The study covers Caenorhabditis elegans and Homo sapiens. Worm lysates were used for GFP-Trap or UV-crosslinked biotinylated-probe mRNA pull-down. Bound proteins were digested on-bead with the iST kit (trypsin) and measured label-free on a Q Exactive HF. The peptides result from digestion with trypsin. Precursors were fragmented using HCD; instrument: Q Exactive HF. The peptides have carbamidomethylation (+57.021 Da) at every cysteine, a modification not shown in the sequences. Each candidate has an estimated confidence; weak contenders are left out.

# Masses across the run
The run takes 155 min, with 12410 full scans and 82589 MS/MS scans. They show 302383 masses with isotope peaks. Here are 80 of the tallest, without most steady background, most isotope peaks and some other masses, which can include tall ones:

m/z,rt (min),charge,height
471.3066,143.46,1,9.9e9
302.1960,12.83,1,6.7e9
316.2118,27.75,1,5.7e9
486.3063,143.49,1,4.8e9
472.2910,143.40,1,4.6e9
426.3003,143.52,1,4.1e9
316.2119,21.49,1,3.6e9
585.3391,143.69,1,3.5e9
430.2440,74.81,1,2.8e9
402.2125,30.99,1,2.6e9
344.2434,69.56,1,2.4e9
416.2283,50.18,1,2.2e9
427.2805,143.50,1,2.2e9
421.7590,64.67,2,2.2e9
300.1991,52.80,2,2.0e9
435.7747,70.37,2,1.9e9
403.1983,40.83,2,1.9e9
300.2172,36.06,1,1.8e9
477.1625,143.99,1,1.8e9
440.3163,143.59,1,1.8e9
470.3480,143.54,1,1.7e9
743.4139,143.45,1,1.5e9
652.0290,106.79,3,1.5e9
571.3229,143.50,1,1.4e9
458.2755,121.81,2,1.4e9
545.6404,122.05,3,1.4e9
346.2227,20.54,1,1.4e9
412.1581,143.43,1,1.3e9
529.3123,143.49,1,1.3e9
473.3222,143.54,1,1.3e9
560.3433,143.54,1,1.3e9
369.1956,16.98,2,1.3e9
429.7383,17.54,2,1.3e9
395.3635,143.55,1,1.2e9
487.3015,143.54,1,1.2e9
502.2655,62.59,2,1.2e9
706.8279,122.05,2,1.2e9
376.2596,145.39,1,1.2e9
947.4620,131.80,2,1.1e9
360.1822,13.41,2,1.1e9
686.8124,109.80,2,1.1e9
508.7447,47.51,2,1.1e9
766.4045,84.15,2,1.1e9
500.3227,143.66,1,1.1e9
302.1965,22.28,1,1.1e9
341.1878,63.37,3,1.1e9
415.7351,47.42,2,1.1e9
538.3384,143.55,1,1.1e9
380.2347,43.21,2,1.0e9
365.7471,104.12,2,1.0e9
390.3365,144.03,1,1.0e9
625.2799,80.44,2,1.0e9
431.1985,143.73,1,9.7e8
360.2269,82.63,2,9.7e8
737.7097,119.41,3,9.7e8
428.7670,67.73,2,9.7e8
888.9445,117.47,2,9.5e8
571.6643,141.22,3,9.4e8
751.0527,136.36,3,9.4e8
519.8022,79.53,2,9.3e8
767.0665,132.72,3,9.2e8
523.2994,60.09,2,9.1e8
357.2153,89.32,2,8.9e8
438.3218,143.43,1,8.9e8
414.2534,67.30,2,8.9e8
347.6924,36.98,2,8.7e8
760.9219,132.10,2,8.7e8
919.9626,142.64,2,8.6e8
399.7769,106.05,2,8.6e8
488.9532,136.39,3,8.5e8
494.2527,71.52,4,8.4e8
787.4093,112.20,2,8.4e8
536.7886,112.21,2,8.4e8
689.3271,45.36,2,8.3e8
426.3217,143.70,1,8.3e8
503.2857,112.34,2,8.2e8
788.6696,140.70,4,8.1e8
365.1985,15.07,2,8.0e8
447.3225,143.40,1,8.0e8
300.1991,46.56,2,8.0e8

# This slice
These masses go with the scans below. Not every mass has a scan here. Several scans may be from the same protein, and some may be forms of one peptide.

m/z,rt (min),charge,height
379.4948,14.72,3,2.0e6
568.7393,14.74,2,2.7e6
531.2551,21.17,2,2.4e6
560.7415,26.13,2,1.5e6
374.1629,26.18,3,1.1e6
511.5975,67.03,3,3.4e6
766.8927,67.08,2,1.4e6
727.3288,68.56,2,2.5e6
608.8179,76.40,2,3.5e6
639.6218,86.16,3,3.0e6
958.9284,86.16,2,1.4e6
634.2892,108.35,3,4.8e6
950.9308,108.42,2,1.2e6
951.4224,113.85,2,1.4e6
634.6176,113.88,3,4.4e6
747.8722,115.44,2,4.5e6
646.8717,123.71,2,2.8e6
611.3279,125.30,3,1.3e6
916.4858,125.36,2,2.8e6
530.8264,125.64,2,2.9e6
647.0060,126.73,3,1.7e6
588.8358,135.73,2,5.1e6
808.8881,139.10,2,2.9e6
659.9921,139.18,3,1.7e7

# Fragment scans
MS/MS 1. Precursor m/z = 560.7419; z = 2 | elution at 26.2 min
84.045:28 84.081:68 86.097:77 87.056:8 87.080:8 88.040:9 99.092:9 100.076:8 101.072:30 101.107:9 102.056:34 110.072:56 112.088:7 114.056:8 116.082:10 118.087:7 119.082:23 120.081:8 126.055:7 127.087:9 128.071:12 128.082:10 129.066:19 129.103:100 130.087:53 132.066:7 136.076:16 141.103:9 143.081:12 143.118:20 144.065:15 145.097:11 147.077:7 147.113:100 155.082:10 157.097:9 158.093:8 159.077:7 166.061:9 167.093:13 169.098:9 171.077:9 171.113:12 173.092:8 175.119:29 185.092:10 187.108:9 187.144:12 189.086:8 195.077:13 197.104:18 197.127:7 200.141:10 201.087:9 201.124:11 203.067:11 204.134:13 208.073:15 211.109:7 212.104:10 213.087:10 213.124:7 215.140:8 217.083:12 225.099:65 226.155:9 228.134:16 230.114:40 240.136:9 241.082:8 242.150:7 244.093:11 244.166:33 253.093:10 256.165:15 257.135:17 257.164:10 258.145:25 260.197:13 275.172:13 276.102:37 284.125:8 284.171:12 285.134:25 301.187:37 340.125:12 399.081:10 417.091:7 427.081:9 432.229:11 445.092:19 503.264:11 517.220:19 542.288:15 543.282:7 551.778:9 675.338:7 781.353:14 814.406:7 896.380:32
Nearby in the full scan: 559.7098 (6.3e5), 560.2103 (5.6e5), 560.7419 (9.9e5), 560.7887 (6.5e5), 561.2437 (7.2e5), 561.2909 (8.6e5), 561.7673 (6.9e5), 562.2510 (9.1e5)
Best match: SHDYDAMGPK - almost certain, 99%
Fragment assignments:
84.081 → imm(K-NH3)
88.040 → imm(D)
101.107 → imm(K)
110.072 → imm(H)
129.103 → y1-H2O
130.087 → y1-NH3
136.076 → imm(Y)
147.113 → y1
197.104 → a2
225.099 → b2
226.155 → y2-H2O
244.166 → y2
301.187 → y3
340.125 → b3
432.229 → y4
503.264 → y5
517.220 → y9++
781.353 → y7
896.380 → y8

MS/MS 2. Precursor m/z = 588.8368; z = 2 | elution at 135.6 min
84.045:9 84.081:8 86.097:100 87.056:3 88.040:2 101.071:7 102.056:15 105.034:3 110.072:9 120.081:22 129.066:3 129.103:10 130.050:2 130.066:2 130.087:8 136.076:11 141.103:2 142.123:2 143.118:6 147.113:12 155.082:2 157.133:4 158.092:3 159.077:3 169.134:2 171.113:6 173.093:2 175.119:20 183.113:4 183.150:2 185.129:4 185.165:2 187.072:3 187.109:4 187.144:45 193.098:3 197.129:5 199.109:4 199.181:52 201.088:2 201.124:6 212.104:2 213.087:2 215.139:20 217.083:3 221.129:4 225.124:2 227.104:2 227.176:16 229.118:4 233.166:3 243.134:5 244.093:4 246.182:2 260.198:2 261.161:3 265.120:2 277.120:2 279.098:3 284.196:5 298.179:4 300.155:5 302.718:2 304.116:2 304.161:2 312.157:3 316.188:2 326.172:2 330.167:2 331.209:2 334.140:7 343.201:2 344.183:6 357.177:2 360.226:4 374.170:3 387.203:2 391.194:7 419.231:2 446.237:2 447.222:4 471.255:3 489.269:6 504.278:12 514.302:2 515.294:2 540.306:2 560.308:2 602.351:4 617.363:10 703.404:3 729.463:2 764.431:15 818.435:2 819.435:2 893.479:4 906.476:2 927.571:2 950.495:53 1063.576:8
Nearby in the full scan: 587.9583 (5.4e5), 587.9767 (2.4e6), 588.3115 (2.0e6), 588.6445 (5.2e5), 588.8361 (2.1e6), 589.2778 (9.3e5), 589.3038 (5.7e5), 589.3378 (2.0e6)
Best match: LLGEFILSER - almost certain, 99%
Fragment assignments:
84.045 → imm(E-H2O)
86.097 → imm(L/I)
102.056 → imm(E)
120.081 → imm(F)
143.118 → int(LG-CO)
158.092 → y1-NH3
159.077 → int(GE-CO)
171.113 → int(LG)
175.119 → y1
183.113 → int(LS-H2O)
187.072 → int(GE)
199.181 → a2
201.124 → int(LS)
217.083 → int(SE)
227.176 → b2
233.166 → int(FI-CO)
261.161 → int(FI)
277.120 → int(EF)
284.196 → b3
300.155 → int(LGE)
304.161 → y2
312.157 → int(LSE-H2O)
330.167 → int(LSE)
334.140 → int(GEF)
374.170 → y3-NH3
391.194 → y3
447.222 → int(LGEF)
504.278 → y4
560.308 → b5
617.363 → y5
764.431 → y6
893.479 → y7
950.495 → y8
1063.576 → y9
Probable second peptide in the scan: TITLEVEASDTIENVK (3+), giving y1 147.113, b2 215.139, y2 246.182, b3 316.188, y3 360.226, y4 489.269, y5 602.351, y6 703.404

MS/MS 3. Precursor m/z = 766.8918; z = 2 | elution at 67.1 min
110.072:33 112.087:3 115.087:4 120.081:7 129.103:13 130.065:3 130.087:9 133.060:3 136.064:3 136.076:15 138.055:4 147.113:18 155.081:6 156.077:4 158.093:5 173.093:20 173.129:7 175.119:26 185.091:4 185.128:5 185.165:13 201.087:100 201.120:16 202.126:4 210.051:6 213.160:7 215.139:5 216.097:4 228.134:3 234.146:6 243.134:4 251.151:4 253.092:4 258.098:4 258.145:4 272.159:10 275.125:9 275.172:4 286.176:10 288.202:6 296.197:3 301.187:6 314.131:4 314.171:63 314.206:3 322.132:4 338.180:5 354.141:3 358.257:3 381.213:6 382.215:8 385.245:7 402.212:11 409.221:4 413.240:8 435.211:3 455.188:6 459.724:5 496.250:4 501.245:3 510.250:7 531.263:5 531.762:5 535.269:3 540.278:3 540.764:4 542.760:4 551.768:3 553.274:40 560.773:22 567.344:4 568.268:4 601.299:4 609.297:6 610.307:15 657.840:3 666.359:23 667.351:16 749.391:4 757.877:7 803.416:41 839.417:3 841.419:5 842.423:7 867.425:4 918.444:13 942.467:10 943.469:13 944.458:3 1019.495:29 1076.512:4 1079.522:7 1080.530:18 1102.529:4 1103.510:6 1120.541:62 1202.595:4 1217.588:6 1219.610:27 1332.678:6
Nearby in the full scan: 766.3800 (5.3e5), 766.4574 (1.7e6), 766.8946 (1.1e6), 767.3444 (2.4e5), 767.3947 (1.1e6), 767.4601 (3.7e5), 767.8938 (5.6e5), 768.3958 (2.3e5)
Best match: AEIVTTDHIGSAYR - almost certain, 99%
Fragment assignments:
110.072 → imm(H)
112.087 → imm(R-NH3)
136.076 → imm(Y)
158.093 → y1-NH3
173.093 → a2
175.119 → y1
185.165 → int(IV-CO)
201.087 → b2
213.160 → int(IV)
215.139 → int(EI-CO)
216.097 → int(GSA)
243.134 → int(EI)
251.151 → int(HI)
253.092 → int(DH)
258.145 → int(IGS)
286.176 → a3
296.197 → int(IVT-H2O)
314.171 → b3
314.206 → int(IVT)
338.180 → y2
354.141 → int(TDH)
385.245 → a4
402.212 → y7++
409.221 → y3
413.240 → b4
455.188 → int(TTDH)
459.724 → y8++
496.250 → y4
501.245 → y9-H2O++
510.250 → y9++
551.768 → y10-H2O++
553.274 → y5
560.773 → y10++
601.299 → y11-H2O++
610.307 → y11++
657.840 → y12-H2O++
666.359 → y6
757.877 → p-H2O++
803.416 → y7
867.425 → b8
918.444 → y8
1019.495 → y9
1102.529 → y10-H2O
1103.510 → y10-NH3
1120.541 → y10
1219.610 → y11

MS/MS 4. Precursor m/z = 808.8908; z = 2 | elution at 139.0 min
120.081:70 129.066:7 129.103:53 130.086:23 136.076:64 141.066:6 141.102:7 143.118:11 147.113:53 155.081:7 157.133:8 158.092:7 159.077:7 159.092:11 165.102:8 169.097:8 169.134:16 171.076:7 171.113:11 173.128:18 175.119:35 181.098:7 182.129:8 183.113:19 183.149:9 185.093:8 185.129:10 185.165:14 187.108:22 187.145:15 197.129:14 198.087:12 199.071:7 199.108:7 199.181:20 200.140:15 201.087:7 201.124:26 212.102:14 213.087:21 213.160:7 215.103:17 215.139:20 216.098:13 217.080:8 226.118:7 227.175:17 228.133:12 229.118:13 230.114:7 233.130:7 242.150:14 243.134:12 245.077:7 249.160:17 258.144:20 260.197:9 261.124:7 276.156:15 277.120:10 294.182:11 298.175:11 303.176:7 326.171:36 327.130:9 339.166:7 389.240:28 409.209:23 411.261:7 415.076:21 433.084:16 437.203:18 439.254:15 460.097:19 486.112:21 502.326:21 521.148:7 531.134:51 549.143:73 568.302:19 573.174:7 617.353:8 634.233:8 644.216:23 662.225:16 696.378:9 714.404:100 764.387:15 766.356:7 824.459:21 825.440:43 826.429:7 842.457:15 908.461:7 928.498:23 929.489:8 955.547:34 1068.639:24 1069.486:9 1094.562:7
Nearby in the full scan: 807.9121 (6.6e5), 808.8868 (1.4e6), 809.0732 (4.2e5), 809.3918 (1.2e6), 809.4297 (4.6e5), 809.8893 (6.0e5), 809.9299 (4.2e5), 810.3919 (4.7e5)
Best match: DVFCSVYQDELLK selected as M+1 - more likely than not, 80%; else something unlisted - less likely, 20%
Fragment assignments:
120.081 → imm(F)
129.103 → y1-H2O
130.086 → y1-NH3
136.076 → imm(Y)
147.113 → y1
187.108 → a2
215.103 → b2
260.197 → y2
502.326 → y4
617.353 → y5
908.461 → y7
1094.562 → y9

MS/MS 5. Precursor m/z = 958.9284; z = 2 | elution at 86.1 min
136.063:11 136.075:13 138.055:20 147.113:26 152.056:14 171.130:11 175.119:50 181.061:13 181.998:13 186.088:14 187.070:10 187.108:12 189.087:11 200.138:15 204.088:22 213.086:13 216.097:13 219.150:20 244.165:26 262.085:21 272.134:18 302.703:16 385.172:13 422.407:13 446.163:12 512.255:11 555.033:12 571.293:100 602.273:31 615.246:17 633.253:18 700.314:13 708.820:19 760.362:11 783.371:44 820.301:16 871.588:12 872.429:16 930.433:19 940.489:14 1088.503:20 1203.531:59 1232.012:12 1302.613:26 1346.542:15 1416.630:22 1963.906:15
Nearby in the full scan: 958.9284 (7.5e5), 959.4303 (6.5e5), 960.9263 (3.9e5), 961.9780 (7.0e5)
Best match: RDNGKPDFSADVNM(+15.99)STF - almost certain, 99%
Fragment assignments:
187.070 → int(AD)
189.087 → int(ST)
213.086 → int(PD)
262.085 → int(NM(+15.99))
272.134 → b2
571.293 → b5
602.273 → b11++
615.246 → y5
700.314 → b13-NH3++
708.820 → b13++
783.371 → b7
930.433 → b8
1088.503 → b10
1203.531 → b11
1302.613 → b12
1346.542 → y12
1416.630 → b13

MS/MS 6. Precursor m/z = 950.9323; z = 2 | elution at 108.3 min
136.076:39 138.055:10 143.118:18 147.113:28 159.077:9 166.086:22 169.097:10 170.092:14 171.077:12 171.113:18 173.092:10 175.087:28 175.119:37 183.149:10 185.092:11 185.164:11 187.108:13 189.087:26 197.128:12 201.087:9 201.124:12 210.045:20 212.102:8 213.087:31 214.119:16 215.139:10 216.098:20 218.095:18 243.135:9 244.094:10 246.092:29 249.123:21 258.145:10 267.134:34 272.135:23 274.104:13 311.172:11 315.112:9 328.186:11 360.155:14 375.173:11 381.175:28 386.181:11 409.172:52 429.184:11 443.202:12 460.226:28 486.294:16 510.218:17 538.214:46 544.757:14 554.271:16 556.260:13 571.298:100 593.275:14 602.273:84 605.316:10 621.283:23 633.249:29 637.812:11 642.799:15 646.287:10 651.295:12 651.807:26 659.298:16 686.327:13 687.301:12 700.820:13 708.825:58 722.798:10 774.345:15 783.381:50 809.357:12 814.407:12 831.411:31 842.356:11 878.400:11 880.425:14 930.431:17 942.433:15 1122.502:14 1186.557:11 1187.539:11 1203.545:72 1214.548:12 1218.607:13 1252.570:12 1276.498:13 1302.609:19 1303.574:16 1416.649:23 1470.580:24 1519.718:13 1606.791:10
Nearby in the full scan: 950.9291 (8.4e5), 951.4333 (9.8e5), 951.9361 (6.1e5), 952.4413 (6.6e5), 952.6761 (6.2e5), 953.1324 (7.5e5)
Relative to scan 5, the neutral mass is about 15.99 Da lighter. The peaks in common include scan 5's b5, b7, b8, b11, b11++, b12, b13 and b13++.
Best match: RDNGKPDFSADVNMSTF - almost certain, 99%
Fragment assignments:
166.086 → y1
249.123 → y2-H2O
267.134 → y2
272.135 → b2
274.104 → int(SAD)
360.155 → int(PDF)
386.181 → b3
443.202 → b4
544.757 → b10++
554.271 → b5-NH3
571.298 → b5
593.275 → b11-H2O++
602.273 → b11++
633.249 → int(PDFSAD)
642.799 → b12-H2O++
651.807 → b12++
708.825 → b13++
774.345 → b14++
783.381 → b7
809.357 → b15-NH3++
930.431 → b8
942.433 → p-NH3++
1203.545 → b11
1302.609 → b12
1416.649 → b13

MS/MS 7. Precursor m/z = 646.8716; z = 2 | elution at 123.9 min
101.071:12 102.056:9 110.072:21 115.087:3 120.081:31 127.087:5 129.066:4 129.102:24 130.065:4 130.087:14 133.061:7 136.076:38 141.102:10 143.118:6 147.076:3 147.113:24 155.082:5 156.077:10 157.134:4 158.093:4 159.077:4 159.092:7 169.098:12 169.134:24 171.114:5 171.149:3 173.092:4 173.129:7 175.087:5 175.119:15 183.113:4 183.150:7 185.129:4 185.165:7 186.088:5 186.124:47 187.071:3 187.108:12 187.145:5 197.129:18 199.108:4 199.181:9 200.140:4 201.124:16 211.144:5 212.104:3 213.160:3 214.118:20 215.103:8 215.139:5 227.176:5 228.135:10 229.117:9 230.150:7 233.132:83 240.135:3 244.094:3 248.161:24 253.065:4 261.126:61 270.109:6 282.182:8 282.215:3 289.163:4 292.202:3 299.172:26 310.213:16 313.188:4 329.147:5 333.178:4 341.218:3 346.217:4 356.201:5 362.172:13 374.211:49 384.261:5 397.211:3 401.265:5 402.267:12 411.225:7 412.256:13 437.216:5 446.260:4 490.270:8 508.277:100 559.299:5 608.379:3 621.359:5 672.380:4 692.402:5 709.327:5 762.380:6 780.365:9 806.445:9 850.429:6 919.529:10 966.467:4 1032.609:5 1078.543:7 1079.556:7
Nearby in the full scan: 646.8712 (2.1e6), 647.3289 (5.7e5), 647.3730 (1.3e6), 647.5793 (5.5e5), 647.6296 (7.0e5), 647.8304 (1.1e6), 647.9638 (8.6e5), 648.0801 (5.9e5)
Best match: M(+15.99)LIINAIPYTK - almost certain, 99%
Fragment assignments:
129.102 → y1-H2O
130.087 → y1-NH3
136.076 → imm(Y)
147.113 → y1
157.134 → int(AI-CO)
158.093 → int(NA-CO)
183.150 → int(IP-CO)
185.129 → int(AI)
186.088 → int(NA)
197.129 → b2-CH4SO
199.181 → int(LI-CO)
200.140 → int(IN-CO)
211.144 → int(IP)
227.176 → int(LI)
228.135 → int(IN)
230.150 → y2-H2O
233.132 → a2
248.161 → y2
261.126 → b2
282.182 → int(AIP)
299.172 → int(INA)
310.213 → b3-CH4SO
341.218 → int(IIN)
346.217 → a3
356.201 → b3-H2O
362.172 → int(PYT)
374.211 → b3
411.225 → y3
412.256 → int(IINA)
490.270 → y4-H2O
508.277 → y4
608.379 → b6-CH4SO
621.359 → y5
672.380 → b6
692.402 → y6
806.445 → y7
919.529 → y8
1032.609 → y9

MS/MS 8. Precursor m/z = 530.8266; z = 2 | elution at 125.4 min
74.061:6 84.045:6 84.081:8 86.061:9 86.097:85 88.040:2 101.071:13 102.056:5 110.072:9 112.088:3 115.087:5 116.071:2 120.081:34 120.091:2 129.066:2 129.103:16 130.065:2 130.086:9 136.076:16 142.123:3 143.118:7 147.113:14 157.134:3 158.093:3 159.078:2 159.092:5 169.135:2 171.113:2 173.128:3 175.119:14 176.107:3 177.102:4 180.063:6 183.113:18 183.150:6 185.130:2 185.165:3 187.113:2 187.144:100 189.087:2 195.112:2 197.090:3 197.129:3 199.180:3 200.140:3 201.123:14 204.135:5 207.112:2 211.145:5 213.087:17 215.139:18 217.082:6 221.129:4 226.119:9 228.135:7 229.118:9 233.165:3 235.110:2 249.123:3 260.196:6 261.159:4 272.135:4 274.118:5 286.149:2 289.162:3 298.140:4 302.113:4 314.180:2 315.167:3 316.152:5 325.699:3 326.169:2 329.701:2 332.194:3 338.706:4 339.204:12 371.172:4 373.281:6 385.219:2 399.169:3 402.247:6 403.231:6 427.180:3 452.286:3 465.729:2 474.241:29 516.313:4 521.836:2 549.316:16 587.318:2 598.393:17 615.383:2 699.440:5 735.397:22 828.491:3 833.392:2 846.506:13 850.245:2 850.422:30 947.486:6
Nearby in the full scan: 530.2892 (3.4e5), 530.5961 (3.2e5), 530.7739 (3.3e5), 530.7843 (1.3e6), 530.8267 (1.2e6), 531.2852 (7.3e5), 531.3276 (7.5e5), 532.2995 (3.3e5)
Best match: TLFTPQLLK - almost certain, 99%
Fragment assignments:
74.061 → a1
84.045 → imm(Q-NH3)
84.081 → imm(K-NH3)
86.097 → imm(L/I)
101.071 → imm(Q)
120.081 → imm(F)
129.103 → y1-H2O
130.086 → y1-NH3
147.113 → y1
187.144 → a2
197.129 → b2-H2O
215.139 → b2
260.196 → y2
339.204 → int(PQL)
373.281 → y3
452.286 → int(PQLL)
598.393 → y5
699.440 → y6
828.491 → y7-H2O
846.506 → y7
Probable second peptide in the scan: IPDWFLNR (2+), giving y1 175.119, b2 211.145, y2 289.162, b3 326.169, y3 402.247, y4 549.316, y5 735.397, y6 850.422

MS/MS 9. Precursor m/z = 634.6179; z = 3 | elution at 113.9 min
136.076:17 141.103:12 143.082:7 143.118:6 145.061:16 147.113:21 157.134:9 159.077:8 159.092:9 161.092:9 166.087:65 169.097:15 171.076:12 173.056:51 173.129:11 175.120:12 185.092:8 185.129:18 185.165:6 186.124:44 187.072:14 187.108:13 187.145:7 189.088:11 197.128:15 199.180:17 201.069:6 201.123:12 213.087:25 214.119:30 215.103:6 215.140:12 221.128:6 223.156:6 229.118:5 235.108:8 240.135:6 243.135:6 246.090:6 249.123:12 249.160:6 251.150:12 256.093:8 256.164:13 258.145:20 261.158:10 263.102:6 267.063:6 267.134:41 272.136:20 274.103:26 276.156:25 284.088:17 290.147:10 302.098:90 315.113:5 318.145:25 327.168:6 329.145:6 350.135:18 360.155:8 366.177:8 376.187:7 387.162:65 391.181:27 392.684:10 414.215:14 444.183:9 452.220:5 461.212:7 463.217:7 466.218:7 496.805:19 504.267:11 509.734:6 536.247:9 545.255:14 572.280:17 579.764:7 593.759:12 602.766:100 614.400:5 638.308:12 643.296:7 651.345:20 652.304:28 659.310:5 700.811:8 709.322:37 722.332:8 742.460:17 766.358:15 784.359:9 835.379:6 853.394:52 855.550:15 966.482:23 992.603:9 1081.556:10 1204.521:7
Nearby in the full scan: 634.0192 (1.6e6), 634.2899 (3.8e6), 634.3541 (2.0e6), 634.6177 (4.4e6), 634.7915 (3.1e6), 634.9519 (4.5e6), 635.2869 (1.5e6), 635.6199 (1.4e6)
Compared with scan 6, this peptide measures about 0.98 Da heavier. Shared peaks include scan 6's b2, y1 and y2. Shifted by that mass, divided by the ion's charge: that scan's b3 to 387.162, b4 to 444.183, b5 to 572.280, b7 to 784.359, b10++ to 545.255.
Best match: RDN(+0.98)GKPDFSADVNMSTF - almost certain, 98%
Fragment assignments:
166.087 → y1
249.123 → y2-H2O
256.093 → int(SAD-H2O)
267.134 → y2
272.136 → b2
274.103 → int(SAD)
329.145 → int(DVN)
350.135 → int(DFS)
360.155 → int(PDF)
387.162 → b3
392.684 → b7++
444.183 → b4
466.218 → b8++
509.734 → b9++
536.247 → b10-H2O++
545.255 → b10++
572.280 → b5
593.759 → b11-H2O++
602.766 → b11++
643.296 → b12-H2O++
652.304 → b12++
700.811 → b13-NH3++
709.322 → b13++
784.359 → b7
1204.521 → b11

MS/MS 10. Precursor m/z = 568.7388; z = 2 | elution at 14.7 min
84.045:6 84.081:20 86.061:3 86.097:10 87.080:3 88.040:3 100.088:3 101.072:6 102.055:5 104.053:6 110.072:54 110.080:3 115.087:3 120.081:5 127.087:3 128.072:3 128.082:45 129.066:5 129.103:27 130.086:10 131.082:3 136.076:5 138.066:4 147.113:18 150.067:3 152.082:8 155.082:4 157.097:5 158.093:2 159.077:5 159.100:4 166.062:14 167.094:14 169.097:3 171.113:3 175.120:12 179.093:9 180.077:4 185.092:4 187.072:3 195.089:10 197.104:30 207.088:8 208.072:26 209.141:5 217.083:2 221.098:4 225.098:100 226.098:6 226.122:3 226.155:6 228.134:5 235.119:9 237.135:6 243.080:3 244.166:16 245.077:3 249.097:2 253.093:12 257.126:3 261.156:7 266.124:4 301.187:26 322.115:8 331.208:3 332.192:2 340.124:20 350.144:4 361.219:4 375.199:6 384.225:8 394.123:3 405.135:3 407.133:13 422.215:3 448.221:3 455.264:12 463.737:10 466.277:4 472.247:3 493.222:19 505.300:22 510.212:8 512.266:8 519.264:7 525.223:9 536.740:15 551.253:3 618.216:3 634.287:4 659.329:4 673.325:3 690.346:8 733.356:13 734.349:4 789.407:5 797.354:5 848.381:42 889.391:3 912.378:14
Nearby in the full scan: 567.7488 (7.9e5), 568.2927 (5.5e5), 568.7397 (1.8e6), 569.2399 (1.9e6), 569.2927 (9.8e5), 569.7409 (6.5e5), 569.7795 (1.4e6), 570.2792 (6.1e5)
Relative to scan 1, this peptide measures about 15.99 Da heavier. The peaks in common include that scan's b2, b3, y1, y2 and y3. Shifted by that mass, divided by the ion's charge: scan 1's y4 to 448.221, y5 to 519.264, y7 to 797.354, y8 to 912.378, y9++ to 525.223.
Best match: SHDYDAM(+15.99)GPK - almost certain, 99%
Fragment assignments:
84.081 → imm(K-NH3)
88.040 → imm(D)
104.053 → imm(M)
110.072 → imm(H)
129.103 → y1-H2O
130.086 → y1-NH3
136.076 → imm(Y)
147.113 → y1
197.104 → a2
207.088 → b2-H2O
225.098 → b2
226.155 → y2-H2O
244.166 → y2
301.187 → y3
322.115 → b3-H2O
340.124 → b3
384.225 → y4-CH4SO
394.123 → int(DYD)
448.221 → y4
455.264 → y5-CH4SO
493.222 → y9-CH4SO++
519.264 → y5
525.223 → y9++
536.740 → p-CH4SO++
618.216 → b5
634.287 → y6
733.356 → y7-CH4SO
797.354 → y7
848.381 → y8-CH4SO
912.378 → y8

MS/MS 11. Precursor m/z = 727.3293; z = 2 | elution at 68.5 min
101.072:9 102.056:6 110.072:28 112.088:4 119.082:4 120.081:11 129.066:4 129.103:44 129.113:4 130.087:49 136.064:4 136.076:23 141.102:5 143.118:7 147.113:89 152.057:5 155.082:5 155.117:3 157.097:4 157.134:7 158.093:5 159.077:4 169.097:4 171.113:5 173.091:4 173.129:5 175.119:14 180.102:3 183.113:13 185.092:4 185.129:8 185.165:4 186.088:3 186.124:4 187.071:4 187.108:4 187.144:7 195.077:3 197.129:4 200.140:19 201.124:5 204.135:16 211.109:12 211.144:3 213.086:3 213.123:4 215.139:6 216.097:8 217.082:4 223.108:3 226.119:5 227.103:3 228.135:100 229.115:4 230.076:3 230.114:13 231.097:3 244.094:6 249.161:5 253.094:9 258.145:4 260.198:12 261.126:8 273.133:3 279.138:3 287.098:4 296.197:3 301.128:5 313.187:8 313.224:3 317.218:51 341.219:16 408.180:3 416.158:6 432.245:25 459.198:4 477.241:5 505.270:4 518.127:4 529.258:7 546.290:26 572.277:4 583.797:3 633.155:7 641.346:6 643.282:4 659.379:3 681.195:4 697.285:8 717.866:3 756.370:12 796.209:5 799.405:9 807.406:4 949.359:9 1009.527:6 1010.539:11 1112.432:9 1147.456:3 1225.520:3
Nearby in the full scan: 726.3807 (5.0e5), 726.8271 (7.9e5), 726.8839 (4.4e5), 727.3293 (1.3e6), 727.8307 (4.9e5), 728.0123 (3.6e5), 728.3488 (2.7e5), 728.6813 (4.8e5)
Best match: no peptide assigned

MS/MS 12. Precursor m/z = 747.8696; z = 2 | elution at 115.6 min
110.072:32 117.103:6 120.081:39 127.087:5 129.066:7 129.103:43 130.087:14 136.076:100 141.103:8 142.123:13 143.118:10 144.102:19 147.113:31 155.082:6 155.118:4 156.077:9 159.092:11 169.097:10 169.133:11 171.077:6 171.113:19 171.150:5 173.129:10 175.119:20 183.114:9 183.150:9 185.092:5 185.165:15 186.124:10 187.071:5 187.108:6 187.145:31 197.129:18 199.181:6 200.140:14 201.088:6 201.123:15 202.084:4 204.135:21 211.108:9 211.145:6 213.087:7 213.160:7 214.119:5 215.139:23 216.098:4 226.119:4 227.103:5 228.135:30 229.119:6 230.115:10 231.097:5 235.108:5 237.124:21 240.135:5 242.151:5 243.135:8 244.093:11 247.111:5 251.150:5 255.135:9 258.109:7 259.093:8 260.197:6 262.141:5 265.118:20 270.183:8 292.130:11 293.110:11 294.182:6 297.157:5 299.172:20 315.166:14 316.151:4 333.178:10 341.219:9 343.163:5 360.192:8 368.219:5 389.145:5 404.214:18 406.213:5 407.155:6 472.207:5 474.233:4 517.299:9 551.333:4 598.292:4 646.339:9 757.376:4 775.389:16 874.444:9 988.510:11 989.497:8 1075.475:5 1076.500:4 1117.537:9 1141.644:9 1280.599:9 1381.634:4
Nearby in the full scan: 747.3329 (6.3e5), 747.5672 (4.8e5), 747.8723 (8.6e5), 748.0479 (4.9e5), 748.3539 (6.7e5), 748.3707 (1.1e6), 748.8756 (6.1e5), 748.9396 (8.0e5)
Best match: ITYENVEELAEGK - almost certain, 99%
Fragment assignments:
129.103 → y1-H2O
130.087 → y1-NH3
136.076 → imm(Y)
147.113 → y1
186.124 → y2-H2O
187.108 → y2-NH3
187.145 → a2
197.129 → b2-H2O
204.135 → y2
215.139 → b2
258.109 → int(AEG)
315.166 → y3-H2O
316.151 → y3-NH3
333.178 → y3
343.163 → int(ENV)
360.192 → b3-H2O
389.145 → int(YEN-H2O)
404.214 → y4
407.155 → int(YEN)
472.207 → int(ENVE)
517.299 → y5
646.339 → y6
757.376 → y7-H2O
775.389 → y7
874.444 → y8
1117.537 → y10
1280.599 → y11

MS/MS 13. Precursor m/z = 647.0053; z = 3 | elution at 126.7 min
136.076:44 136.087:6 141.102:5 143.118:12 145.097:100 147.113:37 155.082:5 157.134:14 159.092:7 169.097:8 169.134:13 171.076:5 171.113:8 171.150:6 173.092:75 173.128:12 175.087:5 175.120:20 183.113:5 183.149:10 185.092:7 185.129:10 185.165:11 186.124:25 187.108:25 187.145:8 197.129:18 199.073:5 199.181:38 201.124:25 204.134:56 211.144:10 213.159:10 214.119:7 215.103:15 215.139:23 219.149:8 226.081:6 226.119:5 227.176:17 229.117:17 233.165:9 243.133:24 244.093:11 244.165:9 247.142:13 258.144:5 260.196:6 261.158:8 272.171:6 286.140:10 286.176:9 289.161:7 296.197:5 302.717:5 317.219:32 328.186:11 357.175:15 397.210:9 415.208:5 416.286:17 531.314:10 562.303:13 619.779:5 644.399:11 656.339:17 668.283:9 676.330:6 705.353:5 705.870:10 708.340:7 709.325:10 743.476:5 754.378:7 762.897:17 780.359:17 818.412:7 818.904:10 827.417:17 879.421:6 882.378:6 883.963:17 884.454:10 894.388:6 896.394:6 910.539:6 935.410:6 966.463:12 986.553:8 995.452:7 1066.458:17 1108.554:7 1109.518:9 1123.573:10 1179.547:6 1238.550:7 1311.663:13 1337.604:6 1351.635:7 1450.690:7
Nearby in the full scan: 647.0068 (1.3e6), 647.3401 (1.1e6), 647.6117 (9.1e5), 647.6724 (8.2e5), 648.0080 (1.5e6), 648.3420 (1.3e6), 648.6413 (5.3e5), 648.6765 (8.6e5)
Best match: TALENVGMHNEVIDVLGK - almost certain, 99%
Fragment assignments:
145.097 → a2
147.113 → y1
155.082 → b2-H2O
173.092 → b2
186.124 → y2-H2O
187.108 → y2-NH3
204.134 → y2
286.176 → b3
317.219 → y3
328.186 → int(VID)
357.175 → int(LEN)
397.210 → b4-H2O
416.286 → y4
531.314 → y5
644.399 → y6
656.339 → y12++
705.870 → y13++
754.378 → y14-NH3++
762.897 → y14++
818.412 → y15-H2O++
818.904 → y15-NH3++
827.417 → y15++
883.963 → y16++
986.553 → y9
1311.663 → y12

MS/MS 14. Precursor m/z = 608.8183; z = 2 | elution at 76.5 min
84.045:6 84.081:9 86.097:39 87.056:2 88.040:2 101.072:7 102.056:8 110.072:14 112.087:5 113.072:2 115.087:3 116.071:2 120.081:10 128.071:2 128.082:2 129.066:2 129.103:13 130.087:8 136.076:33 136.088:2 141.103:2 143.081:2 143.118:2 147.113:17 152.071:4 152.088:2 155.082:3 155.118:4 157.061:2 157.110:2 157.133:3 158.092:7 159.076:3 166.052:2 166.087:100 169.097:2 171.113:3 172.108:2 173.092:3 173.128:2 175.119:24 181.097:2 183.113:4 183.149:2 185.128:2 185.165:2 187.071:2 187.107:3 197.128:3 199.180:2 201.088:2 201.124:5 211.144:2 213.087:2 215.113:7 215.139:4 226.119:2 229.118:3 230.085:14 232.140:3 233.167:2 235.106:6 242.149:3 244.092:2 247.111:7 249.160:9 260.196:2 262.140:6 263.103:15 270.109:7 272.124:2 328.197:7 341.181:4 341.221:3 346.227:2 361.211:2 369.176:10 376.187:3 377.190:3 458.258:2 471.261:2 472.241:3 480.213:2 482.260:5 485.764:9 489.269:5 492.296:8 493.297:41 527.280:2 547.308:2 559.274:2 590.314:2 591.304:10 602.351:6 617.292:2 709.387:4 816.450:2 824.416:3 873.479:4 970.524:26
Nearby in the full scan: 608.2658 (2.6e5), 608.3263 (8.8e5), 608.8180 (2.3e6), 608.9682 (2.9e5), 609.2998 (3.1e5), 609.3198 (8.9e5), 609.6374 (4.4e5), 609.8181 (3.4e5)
Best match: VM(+15.99)PGDVIQVDK - almost certain, 99%
Fragment assignments:
84.045 → imm(Q-NH3)
84.081 → imm(K-NH3)
86.097 → imm(L/I)
88.040 → imm(D)
101.072 → imm(Q)
129.103 → y1-H2O
130.087 → y1-NH3
147.113 → y1
183.113 → b2-CH4SO
247.111 → b2
262.140 → y2
270.109 → int(PGD)
272.124 → int(GDV)
341.221 → int(VIQ)
361.211 → y3
369.176 → int(PGDV)
471.261 → y4-H2O
472.241 → y4-NH3
482.260 → int(PGDVI)
485.764 → y9++
489.269 → y4
527.280 → y10-CH4SO++
559.274 → y10++
602.351 → y5
816.450 → y7
873.479 → y8
970.524 → y9

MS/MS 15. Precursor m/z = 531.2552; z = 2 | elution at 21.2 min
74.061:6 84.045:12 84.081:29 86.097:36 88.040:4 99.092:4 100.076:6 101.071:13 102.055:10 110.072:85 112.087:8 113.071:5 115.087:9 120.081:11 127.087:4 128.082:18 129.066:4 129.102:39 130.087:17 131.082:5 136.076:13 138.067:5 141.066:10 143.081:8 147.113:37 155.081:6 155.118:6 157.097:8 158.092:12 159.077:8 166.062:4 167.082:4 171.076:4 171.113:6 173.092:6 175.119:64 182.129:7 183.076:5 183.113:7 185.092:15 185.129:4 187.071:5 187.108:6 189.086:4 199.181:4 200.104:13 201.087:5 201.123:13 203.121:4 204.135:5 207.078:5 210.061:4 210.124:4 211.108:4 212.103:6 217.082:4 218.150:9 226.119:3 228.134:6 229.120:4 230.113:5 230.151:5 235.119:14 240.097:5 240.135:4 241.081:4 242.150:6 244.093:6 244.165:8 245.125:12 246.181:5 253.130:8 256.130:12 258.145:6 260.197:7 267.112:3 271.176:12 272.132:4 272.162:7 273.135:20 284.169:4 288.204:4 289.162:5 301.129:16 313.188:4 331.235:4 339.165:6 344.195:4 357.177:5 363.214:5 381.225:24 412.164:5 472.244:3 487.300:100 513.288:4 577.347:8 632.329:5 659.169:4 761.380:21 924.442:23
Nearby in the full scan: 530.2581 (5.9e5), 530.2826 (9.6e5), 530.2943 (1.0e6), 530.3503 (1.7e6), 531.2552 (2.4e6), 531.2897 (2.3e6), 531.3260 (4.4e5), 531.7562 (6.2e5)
Best match: HYEQELSR - almost certain, 98%
Fragment assignments:
84.045 → imm(E-H2O)
86.097 → imm(L/I)
101.071 → imm(Q)
102.055 → imm(E)
110.072 → imm(H)
112.087 → imm(R-NH3)
136.076 → imm(Y)
158.092 → y1-NH3
175.119 → y1
245.125 → y2-NH3
273.135 → a2
301.129 → b2
412.164 → b3-H2O
632.329 → y5
761.380 → y6
924.442 → y7

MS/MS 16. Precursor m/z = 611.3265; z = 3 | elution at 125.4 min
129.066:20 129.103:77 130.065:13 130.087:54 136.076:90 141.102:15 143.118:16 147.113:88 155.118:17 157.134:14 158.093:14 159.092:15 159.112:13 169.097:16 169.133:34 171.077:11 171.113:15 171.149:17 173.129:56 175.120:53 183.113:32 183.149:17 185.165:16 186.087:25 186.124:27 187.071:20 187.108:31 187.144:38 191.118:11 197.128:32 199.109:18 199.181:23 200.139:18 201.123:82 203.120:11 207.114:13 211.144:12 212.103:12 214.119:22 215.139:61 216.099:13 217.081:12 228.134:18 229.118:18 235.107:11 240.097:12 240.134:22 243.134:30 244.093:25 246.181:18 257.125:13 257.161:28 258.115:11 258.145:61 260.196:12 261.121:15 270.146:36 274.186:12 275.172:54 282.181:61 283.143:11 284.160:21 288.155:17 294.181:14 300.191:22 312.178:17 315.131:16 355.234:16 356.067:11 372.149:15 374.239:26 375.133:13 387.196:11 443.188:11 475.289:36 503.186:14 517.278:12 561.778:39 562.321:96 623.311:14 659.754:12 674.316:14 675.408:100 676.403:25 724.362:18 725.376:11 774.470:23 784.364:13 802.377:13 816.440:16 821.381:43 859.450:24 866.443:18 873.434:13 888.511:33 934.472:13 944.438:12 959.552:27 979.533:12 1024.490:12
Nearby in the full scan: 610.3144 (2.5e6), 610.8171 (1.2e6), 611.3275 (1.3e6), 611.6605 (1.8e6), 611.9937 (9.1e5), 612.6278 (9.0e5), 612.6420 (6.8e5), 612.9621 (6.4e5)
Best match: ISVMGGEQAANVLSTVQK - almost certain, 99%
Fragment assignments:
129.103 → y1-H2O
130.087 → y1-NH3
147.113 → y1
173.129 → a2
183.113 → b2-H2O
201.123 → b2
244.093 → int(GGE)
257.125 → int(AAN)
257.161 → y2-H2O
258.145 → y2-NH3
270.146 → int(STV-H2O)
275.172 → y2
282.181 → b3-H2O
288.155 → int(STV)
300.191 → b3
315.131 → int(GEQ)
372.149 → int(GGEQ)
374.239 → y3
375.133 → int(MGGE)
475.289 → y4
562.321 → y5
674.316 → b7
675.408 → y6
774.470 → y7
784.364 → b8-H2O
802.377 → b8
888.511 → y8
944.438 → b10
959.552 → y9

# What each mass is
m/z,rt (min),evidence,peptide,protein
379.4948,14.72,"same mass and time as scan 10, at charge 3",SHDYDAM(+15.99)GPK,ruvb-2
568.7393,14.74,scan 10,SHDYDAM(+15.99)GPK,ruvb-2
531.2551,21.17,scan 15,HYEQELSR,Charged multivesicular body protein 4b (Q21959)
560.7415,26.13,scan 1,SHDYDAMGPK,ruvb-2
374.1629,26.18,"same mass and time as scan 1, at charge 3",SHDYDAMGPK,ruvb-2
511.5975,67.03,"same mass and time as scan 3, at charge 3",AEIVTTDHIGSAYR,ruvb-2
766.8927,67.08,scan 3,AEIVTTDHIGSAYR,ruvb-2
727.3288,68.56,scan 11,unknown,-
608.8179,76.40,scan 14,VM(+15.99)PGDVIQVDK,ruvb-2
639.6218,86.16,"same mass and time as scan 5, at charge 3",RDNGKPDFSADVNM(+15.99)STF,hrpr-1
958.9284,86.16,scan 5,RDNGKPDFSADVNM(+15.99)STF,hrpr-1
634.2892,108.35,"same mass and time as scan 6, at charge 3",RDNGKPDFSADVNMSTF,hrpr-1
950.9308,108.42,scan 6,RDNGKPDFSADVNMSTF,hrpr-1
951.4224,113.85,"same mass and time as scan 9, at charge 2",RDN(+0.98)GKPDFSADVNMSTF,hrpr-1
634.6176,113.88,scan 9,RDN(+0.98)GKPDFSADVNMSTF,hrpr-1
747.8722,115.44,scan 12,ITYENVEELAEGK,tag-72
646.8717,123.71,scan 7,M(+15.99)LIINAIPYTK,ruvb-2
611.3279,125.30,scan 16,ISVMGGEQAANVLSTVQK,mccc-2
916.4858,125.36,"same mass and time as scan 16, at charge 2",ISVMGGEQAANVLSTVQK,mccc-2
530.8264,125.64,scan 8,TLFTPQLLK,hpo-31
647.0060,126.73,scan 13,TALENVGMHNEVIDVLGK,Charged multivesicular body protein 4b (Q21959)
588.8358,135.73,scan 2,LLGEFILSER,hpo-31
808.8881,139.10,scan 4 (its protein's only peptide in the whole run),DVFCSVYQDELLK selected as M+1 (uncertain),"ZK632.11, if the peptide is right (rests on one peptide)"
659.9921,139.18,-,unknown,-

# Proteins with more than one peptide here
- Scans 1, 3, 7, 10 and 14: 4 peptides of RuvB-like 2 (ruvb-2, Q9GZH2). These scans cover residues 183-193, 208-217, 350-360 and 414-427 of its 448 residues.
- Scans 2 and 8: 2 peptides of CCA tRNA nucleotidyltransferase 1, mitochondrial (hpo-31, Q93795). These scans cover residues 18-26 and 300-309 of its 436 residues.
- Scans 13 and 15: 2 peptides of Charged multivesicular body protein 4b (CELE_R12C12.5, Q21959). These scans cover residues 88-95 and 108-125 of its 236 residues.